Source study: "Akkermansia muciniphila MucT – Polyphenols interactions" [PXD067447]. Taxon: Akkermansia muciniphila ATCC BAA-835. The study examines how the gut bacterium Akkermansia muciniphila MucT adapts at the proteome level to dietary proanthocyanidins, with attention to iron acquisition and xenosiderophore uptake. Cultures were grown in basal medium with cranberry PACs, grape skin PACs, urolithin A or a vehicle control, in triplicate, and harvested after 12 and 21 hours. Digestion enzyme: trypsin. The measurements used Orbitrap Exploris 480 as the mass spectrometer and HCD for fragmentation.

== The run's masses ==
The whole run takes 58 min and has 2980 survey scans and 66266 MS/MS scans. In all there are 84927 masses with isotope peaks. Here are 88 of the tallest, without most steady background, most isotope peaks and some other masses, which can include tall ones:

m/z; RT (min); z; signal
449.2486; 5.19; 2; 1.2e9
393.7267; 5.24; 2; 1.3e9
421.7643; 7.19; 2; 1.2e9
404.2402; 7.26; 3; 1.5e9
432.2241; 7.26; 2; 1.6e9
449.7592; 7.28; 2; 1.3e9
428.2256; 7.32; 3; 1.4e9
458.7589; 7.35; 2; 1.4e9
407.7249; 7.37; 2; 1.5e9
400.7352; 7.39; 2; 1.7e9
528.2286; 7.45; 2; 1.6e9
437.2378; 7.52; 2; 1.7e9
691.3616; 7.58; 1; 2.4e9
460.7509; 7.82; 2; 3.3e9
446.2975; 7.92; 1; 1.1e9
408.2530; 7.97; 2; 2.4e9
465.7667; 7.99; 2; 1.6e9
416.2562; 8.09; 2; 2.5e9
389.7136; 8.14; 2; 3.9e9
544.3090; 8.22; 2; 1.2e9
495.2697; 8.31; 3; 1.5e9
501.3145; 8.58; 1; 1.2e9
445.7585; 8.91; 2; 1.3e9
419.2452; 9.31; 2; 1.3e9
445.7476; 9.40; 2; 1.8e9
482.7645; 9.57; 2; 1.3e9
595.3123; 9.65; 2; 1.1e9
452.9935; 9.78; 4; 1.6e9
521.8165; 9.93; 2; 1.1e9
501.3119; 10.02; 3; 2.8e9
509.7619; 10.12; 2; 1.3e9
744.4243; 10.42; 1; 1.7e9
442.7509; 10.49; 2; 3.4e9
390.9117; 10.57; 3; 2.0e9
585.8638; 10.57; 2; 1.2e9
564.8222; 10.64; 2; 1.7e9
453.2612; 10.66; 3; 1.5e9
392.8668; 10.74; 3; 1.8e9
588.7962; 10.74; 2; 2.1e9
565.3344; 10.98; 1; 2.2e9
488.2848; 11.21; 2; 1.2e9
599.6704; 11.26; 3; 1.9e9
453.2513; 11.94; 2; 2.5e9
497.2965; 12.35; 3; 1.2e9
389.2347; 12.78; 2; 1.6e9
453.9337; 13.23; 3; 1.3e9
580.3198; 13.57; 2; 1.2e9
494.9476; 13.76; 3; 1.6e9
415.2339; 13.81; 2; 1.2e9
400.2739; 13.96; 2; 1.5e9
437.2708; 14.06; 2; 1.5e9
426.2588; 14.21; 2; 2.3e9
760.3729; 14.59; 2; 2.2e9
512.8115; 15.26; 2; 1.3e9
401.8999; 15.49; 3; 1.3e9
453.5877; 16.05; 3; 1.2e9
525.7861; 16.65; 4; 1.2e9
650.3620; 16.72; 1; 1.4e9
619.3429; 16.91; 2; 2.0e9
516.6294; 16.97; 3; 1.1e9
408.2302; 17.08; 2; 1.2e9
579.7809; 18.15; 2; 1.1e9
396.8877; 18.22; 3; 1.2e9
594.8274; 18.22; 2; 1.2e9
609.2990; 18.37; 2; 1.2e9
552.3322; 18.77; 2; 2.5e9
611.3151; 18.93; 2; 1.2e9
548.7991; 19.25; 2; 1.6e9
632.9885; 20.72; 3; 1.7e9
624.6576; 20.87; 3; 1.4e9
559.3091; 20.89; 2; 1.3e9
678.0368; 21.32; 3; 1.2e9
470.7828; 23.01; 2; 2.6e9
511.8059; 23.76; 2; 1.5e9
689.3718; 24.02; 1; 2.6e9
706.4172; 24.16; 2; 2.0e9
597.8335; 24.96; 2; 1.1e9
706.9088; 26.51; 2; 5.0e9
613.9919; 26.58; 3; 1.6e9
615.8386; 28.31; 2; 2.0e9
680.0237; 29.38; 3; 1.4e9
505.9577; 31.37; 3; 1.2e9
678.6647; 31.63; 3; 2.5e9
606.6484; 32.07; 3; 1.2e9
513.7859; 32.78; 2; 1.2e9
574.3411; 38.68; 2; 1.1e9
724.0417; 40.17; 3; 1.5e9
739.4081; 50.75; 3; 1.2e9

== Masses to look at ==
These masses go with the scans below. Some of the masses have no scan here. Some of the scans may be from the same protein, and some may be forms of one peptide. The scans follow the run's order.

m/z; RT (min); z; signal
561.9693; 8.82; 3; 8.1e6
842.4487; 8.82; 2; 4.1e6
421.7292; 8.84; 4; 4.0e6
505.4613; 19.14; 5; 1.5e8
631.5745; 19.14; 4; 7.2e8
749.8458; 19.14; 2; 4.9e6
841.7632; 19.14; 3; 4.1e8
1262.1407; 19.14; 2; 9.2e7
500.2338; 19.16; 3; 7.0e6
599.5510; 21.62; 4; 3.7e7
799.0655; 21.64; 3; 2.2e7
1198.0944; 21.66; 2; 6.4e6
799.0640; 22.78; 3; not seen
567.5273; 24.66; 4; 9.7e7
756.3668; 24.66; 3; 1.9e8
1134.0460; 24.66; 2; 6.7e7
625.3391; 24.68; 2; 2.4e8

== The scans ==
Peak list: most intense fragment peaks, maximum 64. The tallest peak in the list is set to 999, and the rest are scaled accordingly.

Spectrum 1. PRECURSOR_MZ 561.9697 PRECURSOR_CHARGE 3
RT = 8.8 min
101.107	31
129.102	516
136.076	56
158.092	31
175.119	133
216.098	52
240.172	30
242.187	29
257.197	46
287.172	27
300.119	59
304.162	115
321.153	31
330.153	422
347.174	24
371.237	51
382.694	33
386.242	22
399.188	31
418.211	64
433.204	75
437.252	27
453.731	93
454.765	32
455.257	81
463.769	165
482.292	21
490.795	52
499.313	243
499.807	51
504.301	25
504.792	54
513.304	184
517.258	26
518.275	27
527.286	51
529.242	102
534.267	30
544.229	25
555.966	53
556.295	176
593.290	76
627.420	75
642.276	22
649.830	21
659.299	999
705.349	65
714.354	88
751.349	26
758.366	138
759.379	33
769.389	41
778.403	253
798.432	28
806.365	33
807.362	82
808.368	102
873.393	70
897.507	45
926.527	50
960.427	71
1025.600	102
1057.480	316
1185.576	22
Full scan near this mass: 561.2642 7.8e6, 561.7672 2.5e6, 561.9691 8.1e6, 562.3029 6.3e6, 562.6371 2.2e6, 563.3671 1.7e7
Ions assigned: y1 = 175.119, y2 = 304.162, y3 = 433.204, y5 = 659.299, y5++ = 330.153, y6 = 758.366, y7 = 873.393, y8 = 960.427, y9 = 1057.480, y9++ = 529.242, y10 = 1185.576, y10++ = 593.290, y11++ = 649.830, y12++ = 714.354, y13++ = 778.403, b2 = 257.197, b2++ = 129.102, b3 = 386.242, b5 = 627.420, b8 = 926.527, b8++ = 463.769, b9 = 1025.600, b9++ = 513.304, y1-NH3 = 158.092, y5-NH3 = 642.276, y12-H2O++ = 705.349, y13-H2O++ = 769.389, b2-NH3 = 240.172, b4-NH3 = 482.292, b8-H2O++ = 454.765, b8-NH3++ = 455.257, b9-H2O++ = 504.301, b9-NH3++ = 504.792, a1 = 101.107, parent-H2O+++ = 555.966, parent-NH3+++ = 556.295, internal IK = 242.187, internal PSD = 300.119, internal PSDV = 399.188
Interpretation: KKEIKPSDVPEEER
Estimated confidence: 0.99

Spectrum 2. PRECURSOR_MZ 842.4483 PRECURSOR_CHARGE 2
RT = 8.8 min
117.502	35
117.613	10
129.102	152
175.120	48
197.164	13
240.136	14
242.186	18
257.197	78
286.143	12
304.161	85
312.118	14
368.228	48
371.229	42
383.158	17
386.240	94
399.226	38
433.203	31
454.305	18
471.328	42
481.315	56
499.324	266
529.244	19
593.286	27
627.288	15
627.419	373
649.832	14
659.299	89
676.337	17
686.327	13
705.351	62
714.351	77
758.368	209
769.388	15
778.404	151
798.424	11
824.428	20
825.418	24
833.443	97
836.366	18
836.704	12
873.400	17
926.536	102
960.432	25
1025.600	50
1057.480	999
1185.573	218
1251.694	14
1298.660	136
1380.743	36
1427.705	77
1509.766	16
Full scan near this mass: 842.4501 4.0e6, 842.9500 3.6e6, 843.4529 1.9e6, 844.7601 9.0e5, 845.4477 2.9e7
Same neutral mass as scan 1, at another charge and at about the same time. Recurring here: scan 1's y8, y9, y9++, y10, y10++, y11++, y12++ and y13++.
Ions assigned: y1 = 175.120, y2 = 304.161, y3 = 433.203, y5 = 659.299, y6 = 758.368, y7 = 873.400, y8 = 960.432, y9 = 1057.480, y9++ = 529.244, y10 = 1185.573, y10++ = 593.286, y11 = 1298.660, y11++ = 649.832, y12 = 1427.705, y12++ = 714.351, y13++ = 778.404, b2 = 257.197, b3 = 386.240, b4 = 499.324, b5 = 627.419, b8 = 926.536, b9 = 1025.600, b11 = 1251.694, b12 = 1380.743, b13 = 1509.766, y12-H2O++ = 705.351, b3-H2O = 368.228, b4-H2O = 481.315, a4 = 471.328, parent-H2O++ = 833.443, internal IK = 242.186, internal KEI = 371.229
Interpretation: KKEIKPSDVPEEER
Estimated confidence: 0.99

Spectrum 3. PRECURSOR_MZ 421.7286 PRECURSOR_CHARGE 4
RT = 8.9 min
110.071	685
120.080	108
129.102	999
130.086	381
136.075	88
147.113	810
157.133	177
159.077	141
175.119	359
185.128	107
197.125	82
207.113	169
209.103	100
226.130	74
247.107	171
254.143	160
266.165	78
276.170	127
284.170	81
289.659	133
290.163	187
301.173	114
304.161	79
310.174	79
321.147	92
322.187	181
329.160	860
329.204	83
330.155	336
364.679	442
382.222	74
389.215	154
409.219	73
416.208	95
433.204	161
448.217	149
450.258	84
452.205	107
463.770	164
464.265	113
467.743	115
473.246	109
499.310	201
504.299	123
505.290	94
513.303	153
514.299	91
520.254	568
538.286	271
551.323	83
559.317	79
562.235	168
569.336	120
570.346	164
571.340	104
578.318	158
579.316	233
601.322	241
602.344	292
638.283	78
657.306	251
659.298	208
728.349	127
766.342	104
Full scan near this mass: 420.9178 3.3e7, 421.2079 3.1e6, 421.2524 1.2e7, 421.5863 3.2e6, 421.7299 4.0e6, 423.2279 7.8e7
Same neutral mass as scan 1, in a different charge state and at about the same time. Shared peaks include scan 1's b2++, b8++, b9++, y1, y2, y3, y5 and y5++.
Ions assigned: y1 = 175.119, y2 = 304.161, y3 = 433.204, y5 = 659.298, y5++ = 330.155, b2++ = 129.102, b8++ = 463.770, b9++ = 513.303, y5-H2O++ = 321.147, b9-H2O++ = 504.299
Interpretation: KKEIKPSDVPEEER
Estimated confidence: 0.90

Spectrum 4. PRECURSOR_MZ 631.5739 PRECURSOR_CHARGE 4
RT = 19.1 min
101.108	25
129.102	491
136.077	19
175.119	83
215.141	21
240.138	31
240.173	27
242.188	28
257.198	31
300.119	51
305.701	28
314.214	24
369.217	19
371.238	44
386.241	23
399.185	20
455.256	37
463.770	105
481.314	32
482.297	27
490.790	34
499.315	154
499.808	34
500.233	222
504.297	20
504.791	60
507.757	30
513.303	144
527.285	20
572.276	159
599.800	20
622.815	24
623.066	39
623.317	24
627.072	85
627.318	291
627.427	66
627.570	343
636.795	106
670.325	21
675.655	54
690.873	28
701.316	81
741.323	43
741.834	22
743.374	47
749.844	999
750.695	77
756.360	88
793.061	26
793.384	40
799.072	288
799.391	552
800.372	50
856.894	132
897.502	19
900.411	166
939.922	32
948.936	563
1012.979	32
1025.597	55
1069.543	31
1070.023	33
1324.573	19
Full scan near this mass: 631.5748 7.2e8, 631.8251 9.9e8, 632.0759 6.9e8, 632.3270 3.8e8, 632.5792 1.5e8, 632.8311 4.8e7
Relative to scan 1, this peptide measures about 839.38 Da heavier. Recurring here: that scan's b2, b2++, b3, b5, b8++, b9, b9++ and y1. Moved by the same mass, divided by the ion's charge: scan 1's y5++ to 749.844 (y11++ here), y9++ to 948.936 (y15++ here), y10++ to 1012.979 (y16++ here).
Ions assigned: y1 = 175.119, y5 = 743.374, y7++ = 507.757, y8++ = 572.276, y9++ = 636.795, y10++ = 701.316, y11++ = 749.844, y11+++ = 500.233, y12++ = 799.391, y13++ = 856.894, y14++ = 900.411, y15++ = 948.936, y16++ = 1012.979, y16+++ = 675.655, y18+++ = 756.360, y19+++ = 799.072, b2 = 257.198, b2++ = 129.102, b3 = 386.241, b5 = 627.427, b5++ = 314.214, b8++ = 463.770, b9 = 1025.597, b9++ = 513.303, b12++ = 690.873, y11-NH3++ = 741.323, y15-H2O++ = 939.922, b2-NH3 = 240.173, b3-NH3 = 369.217, b4-H2O = 481.314, b4-NH3 = 482.297, b5-NH3++ = 305.701, b8-NH3++ = 455.256, b9-H2O++ = 504.297, b9-NH3++ = 504.791, a1 = 101.108, parent-H2O++++ = 627.072, parent-NH3++++ = 627.318, internal IK = 242.188, internal PSD = 300.119, internal PSDV = 399.185, imm Y = 136.077, parent-NH3++++ isotope = 627.570
Interpretation: KKEIKPSDVPEEERDYYLER
Estimated confidence: 0.99

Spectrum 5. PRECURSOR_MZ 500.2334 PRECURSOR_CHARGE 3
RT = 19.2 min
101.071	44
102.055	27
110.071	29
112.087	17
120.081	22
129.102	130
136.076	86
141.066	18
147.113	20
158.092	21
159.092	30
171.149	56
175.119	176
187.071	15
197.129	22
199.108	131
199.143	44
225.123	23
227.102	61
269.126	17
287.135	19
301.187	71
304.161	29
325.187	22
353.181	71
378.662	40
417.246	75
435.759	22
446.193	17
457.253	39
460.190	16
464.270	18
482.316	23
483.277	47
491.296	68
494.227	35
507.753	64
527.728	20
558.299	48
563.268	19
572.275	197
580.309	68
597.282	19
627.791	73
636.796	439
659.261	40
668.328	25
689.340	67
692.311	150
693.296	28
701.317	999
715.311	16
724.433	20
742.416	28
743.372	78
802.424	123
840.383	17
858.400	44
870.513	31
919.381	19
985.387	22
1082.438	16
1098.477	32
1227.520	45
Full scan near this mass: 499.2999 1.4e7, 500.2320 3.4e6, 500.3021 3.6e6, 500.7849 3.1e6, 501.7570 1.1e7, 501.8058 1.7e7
Relative to scan 4, this peptide measures about 1024.59 Da lighter. The two peak together, so the shorter may have broken off the longer in the ion source. Recurring here: that scan's y1, y5, y7++, y8++, y9++ and y10++.
Ions assigned: y1 = 175.119, y2 = 304.161, y3 = 417.246, y4 = 580.309, y5 = 743.372, y6 = 858.400, y7++ = 507.753, y8++ = 572.275, y9++ = 636.796, y10++ = 701.317, b2 = 227.102, b6++ = 378.662, b7 = 919.381, b7++ = 460.190, b8 = 1082.438, y1-NH3 = 158.092, y2-NH3 = 287.135, y6-H2O = 840.383, y8-H2O++ = 563.268, y9-H2O++ = 627.791, y10-H2O++ = 692.311, a2 = 199.108, parent-H2O+++ = 494.227, imm E = 102.055, imm R-NH3 = 112.087, imm Y = 136.076
Interpretation: PEEERDYYLER
Estimated confidence: 0.99

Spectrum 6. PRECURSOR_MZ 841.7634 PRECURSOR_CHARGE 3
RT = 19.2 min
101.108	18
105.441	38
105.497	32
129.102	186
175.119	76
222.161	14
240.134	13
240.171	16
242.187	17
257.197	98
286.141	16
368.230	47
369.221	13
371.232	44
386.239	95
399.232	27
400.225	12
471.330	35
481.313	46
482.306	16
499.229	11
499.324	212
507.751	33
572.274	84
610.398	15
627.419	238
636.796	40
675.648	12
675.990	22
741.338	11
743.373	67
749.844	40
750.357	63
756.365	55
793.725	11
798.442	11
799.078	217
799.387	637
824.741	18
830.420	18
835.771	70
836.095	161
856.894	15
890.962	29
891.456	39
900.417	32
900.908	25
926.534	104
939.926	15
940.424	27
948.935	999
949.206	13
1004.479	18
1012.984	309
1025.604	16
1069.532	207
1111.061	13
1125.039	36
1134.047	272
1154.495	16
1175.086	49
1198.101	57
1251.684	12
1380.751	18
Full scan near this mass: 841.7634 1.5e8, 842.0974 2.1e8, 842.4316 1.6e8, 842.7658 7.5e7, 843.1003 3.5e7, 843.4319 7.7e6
Same neutral mass as scan 4, at another charge and at about the same time. Recurring here: scan 4's y9++, y11++, y12++, y13++, y14++, y15++, y16++ and y18+++.
Ions assigned: y1 = 175.119, y5 = 743.373, y7++ = 507.751, y8++ = 572.274, y9++ = 636.796, y11++ = 749.844, y12++ = 799.387, y13++ = 856.894, y14++ = 900.417, y15++ = 948.935, y16++ = 1012.984, y17++ = 1069.532, y18++ = 1134.047, y18+++ = 756.365, y19++ = 1198.101, b2 = 257.197, b2++ = 129.102, b3 = 386.239, b4 = 499.324, b5 = 627.419, b8 = 926.534, b9 = 1025.604, b11 = 1251.684, b12 = 1380.751, b15++ = 890.962, b19++ = 1175.086, y3-H2O = 399.232, y11-NH3++ = 741.338, y15-H2O++ = 939.926, y15-NH3++ = 940.424, y16-NH3++ = 1004.479, y18-H2O++ = 1125.039, b2-NH3 = 240.171, b3-H2O = 368.230, b4-H2O = 481.313, b5-NH3 = 610.398, a1 = 101.108, a4 = 471.330, parent-NH3+++ = 836.095, internal IK = 242.187, internal KEI = 371.232, b15++ isotope = 891.456
Interpretation: KKEIKPSDVPEEERDYYLER
Estimated confidence: 0.99

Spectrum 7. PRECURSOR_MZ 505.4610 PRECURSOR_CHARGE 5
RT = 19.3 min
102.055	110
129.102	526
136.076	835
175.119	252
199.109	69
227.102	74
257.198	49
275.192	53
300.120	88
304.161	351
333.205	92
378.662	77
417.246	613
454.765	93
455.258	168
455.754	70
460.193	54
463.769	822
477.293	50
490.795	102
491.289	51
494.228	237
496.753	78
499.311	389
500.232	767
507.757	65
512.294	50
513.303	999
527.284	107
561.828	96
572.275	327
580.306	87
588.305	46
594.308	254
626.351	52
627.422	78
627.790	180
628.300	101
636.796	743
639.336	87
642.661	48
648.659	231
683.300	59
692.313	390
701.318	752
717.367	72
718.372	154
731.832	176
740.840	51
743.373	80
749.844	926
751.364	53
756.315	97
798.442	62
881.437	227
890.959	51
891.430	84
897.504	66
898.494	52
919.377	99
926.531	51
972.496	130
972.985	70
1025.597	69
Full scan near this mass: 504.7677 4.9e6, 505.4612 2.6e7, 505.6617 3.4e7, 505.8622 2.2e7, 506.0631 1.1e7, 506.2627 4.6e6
Same neutral mass as scan 6, at another charge and at about the same time. Shared peaks include that scan's b9, b15++, y1, y5, y7++, y8++, y9++ and y11++.
Ions assigned: y1 = 175.119, y2 = 304.161, y3 = 417.246, y4 = 580.306, y5 = 743.373, y7++ = 507.757, y8++ = 572.275, y9++ = 636.796, y10++ = 701.318, y11++ = 749.844, y11+++ = 500.232, b2 = 257.198, b2++ = 129.102, b5 = 627.422, b8 = 926.531, b8++ = 463.769, b9 = 1025.597, b9++ = 513.303, b10++ = 561.828, b11++ = 626.351, b15++ = 890.959, b15+++ = 594.308, b16++ = 972.496, b16+++ = 648.659, y9-H2O++ = 627.790, y10-H2O++ = 692.313, y11-H2O++ = 740.840, b8-H2O++ = 454.765, b8-NH3++ = 455.258, internal PE-CO = 199.109, internal PE = 227.102, internal PSD = 300.120, internal PEEERD = 756.315, imm E = 102.055, imm Y = 136.076
Interpretation: KKEIKPSDVPEEERDYYLER
Estimated confidence: 0.99

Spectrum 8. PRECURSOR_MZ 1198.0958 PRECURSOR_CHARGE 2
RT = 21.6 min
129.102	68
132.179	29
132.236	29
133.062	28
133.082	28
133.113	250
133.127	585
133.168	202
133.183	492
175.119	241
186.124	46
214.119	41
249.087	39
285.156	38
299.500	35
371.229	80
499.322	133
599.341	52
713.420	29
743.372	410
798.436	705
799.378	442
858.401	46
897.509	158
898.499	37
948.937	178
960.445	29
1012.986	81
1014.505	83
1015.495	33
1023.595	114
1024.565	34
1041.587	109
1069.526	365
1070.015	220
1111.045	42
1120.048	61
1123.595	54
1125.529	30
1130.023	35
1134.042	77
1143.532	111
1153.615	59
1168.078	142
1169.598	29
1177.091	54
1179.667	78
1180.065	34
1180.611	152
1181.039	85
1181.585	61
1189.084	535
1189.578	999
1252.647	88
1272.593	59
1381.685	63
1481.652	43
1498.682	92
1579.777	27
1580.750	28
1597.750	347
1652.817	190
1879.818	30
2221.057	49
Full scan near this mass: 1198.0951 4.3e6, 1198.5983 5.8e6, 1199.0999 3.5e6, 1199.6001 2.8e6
Compared with scan 4, this peptide measures about 128.09 Da lighter. The peaks in common include scan 4's y1, y5, y12++, y15++ and y16++. Moved by the same mass: scan 4's b9 to 897.509 (b8 here).
Ions assigned: y1 = 175.119, y5 = 743.372, y6 = 858.401, y7 = 1014.505, y8 = 1143.532, y9 = 1272.593, y11 = 1498.682, y12 = 1597.750, y12++ = 799.378, y15++ = 948.937, y16++ = 1012.986, y17++ = 1069.526, y18++ = 1134.042, b3 = 371.229, b4 = 499.322, b7 = 798.436, b8 = 897.509, b10 = 1123.595, b11 = 1252.647, b12 = 1381.685, b14 = 1652.817, b18 = 2221.057, b18++ = 1111.045, y8-H2O = 1125.529, y11-NH3 = 1481.652, y15-NH3 = 1879.818, parent-H2O++ = 1189.084, parent-NH3++ = 1189.578
Interpretation: KEIKPSDVPEEERDYYLER
Estimated confidence: 0.99

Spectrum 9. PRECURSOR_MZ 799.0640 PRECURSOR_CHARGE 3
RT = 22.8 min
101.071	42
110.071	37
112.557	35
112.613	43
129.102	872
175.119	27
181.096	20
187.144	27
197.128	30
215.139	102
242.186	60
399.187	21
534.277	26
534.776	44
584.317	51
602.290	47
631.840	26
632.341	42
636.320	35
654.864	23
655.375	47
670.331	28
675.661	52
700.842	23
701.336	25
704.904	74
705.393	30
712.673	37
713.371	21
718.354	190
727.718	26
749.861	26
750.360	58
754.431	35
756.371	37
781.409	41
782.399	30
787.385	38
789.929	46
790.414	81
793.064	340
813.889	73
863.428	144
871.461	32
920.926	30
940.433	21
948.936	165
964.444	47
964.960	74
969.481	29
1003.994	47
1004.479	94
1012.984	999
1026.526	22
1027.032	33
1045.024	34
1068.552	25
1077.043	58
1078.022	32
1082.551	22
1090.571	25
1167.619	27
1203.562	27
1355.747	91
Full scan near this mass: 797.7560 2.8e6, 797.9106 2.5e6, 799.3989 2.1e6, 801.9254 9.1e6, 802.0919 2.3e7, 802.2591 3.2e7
Ions assigned: y6 = 871.461, y9++ = 636.320, y10++ = 700.842, y12++ = 813.889, y13++ = 863.428, y14++ = 920.926, y15++ = 964.444, y16++ = 1012.984, y17++ = 1077.043, y17+++ = 718.354, b6 = 670.331, y1-H2O = 129.102, y7-NH3 = 969.481, y11-H2O++ = 756.371, y16-H2O++ = 1003.994, y16-NH3++ = 1004.479, a2 = 215.139, parent-H2O+++ = 793.064, internal VP = 197.128, internal IK = 242.186, internal PSDV = 399.187
Interpretation: EIKPSDVPEEERDYYLERK
Estimated confidence: 0.99

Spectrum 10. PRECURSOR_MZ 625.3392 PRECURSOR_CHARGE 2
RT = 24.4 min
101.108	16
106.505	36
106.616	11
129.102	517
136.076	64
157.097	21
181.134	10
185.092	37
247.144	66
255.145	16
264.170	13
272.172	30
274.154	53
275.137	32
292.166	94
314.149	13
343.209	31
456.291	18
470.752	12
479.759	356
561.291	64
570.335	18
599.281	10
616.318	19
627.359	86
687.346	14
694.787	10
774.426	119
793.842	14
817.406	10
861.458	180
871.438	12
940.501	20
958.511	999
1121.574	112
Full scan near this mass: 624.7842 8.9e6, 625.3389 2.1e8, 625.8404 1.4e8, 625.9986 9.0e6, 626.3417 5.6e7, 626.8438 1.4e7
Ions assigned: y2 = 272.172, y3 = 343.209, y4 = 456.291, y5 = 570.335, y6 = 627.359, y7 = 774.426, y8 = 861.458, y9 = 958.511, y9++ = 479.759, y10 = 1121.574, y10++ = 561.291, b2 = 292.166, y2-NH3 = 255.145, y9-H2O = 940.501, y9-H2O++ = 470.752, b2-H2O = 274.154, b2-NH3 = 275.137, a1 = 101.108, a2 = 264.170, internal PS-CO = 157.097, internal PS = 185.092, imm Y = 136.076
Interpretation: KYPSFGNLAPR
Estimated confidence: 0.99

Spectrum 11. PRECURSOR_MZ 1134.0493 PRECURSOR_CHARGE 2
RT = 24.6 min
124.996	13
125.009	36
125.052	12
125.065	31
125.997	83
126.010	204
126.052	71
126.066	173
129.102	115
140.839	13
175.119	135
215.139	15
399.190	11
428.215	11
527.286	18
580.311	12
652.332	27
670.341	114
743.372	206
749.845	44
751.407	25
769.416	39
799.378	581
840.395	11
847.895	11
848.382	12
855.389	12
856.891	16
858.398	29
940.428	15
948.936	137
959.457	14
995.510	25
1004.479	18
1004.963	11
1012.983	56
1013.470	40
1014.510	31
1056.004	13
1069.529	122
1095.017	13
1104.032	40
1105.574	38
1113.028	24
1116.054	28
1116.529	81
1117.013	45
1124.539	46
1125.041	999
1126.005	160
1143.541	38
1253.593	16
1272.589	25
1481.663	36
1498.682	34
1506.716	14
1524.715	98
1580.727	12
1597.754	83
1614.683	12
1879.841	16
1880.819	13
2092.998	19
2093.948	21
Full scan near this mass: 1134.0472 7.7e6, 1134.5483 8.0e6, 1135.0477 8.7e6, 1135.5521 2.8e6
Relative to scan 9, the neutral mass is about 128.09 Da lighter. Recurring here: that scan's b6. Moved by the same mass, divided by the ion's charge: scan 9's y6 to 743.372 (y5 here), y12++ to 749.845 (y11++ here), y13++ to 799.378 (y12++ here), y14++ to 856.891 (y13++ here), y16++ to 948.936 (y15++ here).
Ions assigned: y1 = 175.119, y4 = 580.311, y5 = 743.372, y6 = 858.398, y7 = 1014.510, y8 = 1143.541, y9 = 1272.589, y11 = 1498.682, y11++ = 749.845, y12 = 1597.754, y12++ = 799.378, y13++ = 856.891, y15++ = 948.936, y16++ = 1012.983, y17++ = 1069.529, b6 = 670.341, b7 = 769.416, b9 = 995.510, b10 = 1124.539, b11 = 1253.593, b13 = 1524.715, y6-H2O = 840.395, y11-NH3 = 1481.663, y12-NH3 = 1580.727, y13-H2O++ = 847.895, y13-NH3++ = 848.382, y15-NH3 = 1879.841, y15-NH3++ = 940.428, y16-NH3++ = 1004.479, b6-H2O = 652.332, b7-H2O = 751.407, b13-H2O = 1506.716, a2 = 215.139, parent-H2O++ = 1125.041, internal PSDV = 399.190, internal KPSD = 428.215
Interpretation: EIKPSDVPEEERDYYLER
Estimated confidence: 0.99

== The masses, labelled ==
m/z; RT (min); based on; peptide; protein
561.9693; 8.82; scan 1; KKEIKPSDVPEEER; succinate dehydrogenase (B2UQS9)
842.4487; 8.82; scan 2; KKEIKPSDVPEEER; succinate dehydrogenase (B2UQS9)
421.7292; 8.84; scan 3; KKEIKPSDVPEEER; succinate dehydrogenase (B2UQS9)
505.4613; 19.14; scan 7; KKEIKPSDVPEEERDYYLER; succinate dehydrogenase (B2UQS9)
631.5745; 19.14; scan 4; KKEIKPSDVPEEERDYYLER; succinate dehydrogenase (B2UQS9)
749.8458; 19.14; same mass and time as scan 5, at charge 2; PEEERDYYLER; succinate dehydrogenase (B2UQS9)
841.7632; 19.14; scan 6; KKEIKPSDVPEEERDYYLER; succinate dehydrogenase (B2UQS9)
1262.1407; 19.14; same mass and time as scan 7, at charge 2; KKEIKPSDVPEEERDYYLER; succinate dehydrogenase (B2UQS9)
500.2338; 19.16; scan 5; PEEERDYYLER; succinate dehydrogenase (B2UQS9)
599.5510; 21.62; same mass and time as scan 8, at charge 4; KEIKPSDVPEEERDYYLER; succinate dehydrogenase (B2UQS9)
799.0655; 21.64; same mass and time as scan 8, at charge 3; KEIKPSDVPEEERDYYLER; succinate dehydrogenase (B2UQS9)
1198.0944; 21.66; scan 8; KEIKPSDVPEEERDYYLER; succinate dehydrogenase (B2UQS9)
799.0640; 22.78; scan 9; EIKPSDVPEEERDYYLERK; succinate dehydrogenase (B2UQS9)
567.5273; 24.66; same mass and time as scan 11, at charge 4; EIKPSDVPEEERDYYLER; succinate dehydrogenase (B2UQS9)
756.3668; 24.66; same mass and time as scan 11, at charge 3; EIKPSDVPEEERDYYLER; succinate dehydrogenase (B2UQS9)
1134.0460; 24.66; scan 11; EIKPSDVPEEERDYYLER; succinate dehydrogenase (B2UQS9)
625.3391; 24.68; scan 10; KYPSFGNLAPR; succinate dehydrogenase (B2UQS9)

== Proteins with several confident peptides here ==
- Scans 1, 2, 3, 4, 5, 6, 7, 8, 9, 10 and 11: 7 peptides of succinate dehydrogenase (Amuc_0985, B2UQS9). These scans cover residues 315-345 of its 652 residues.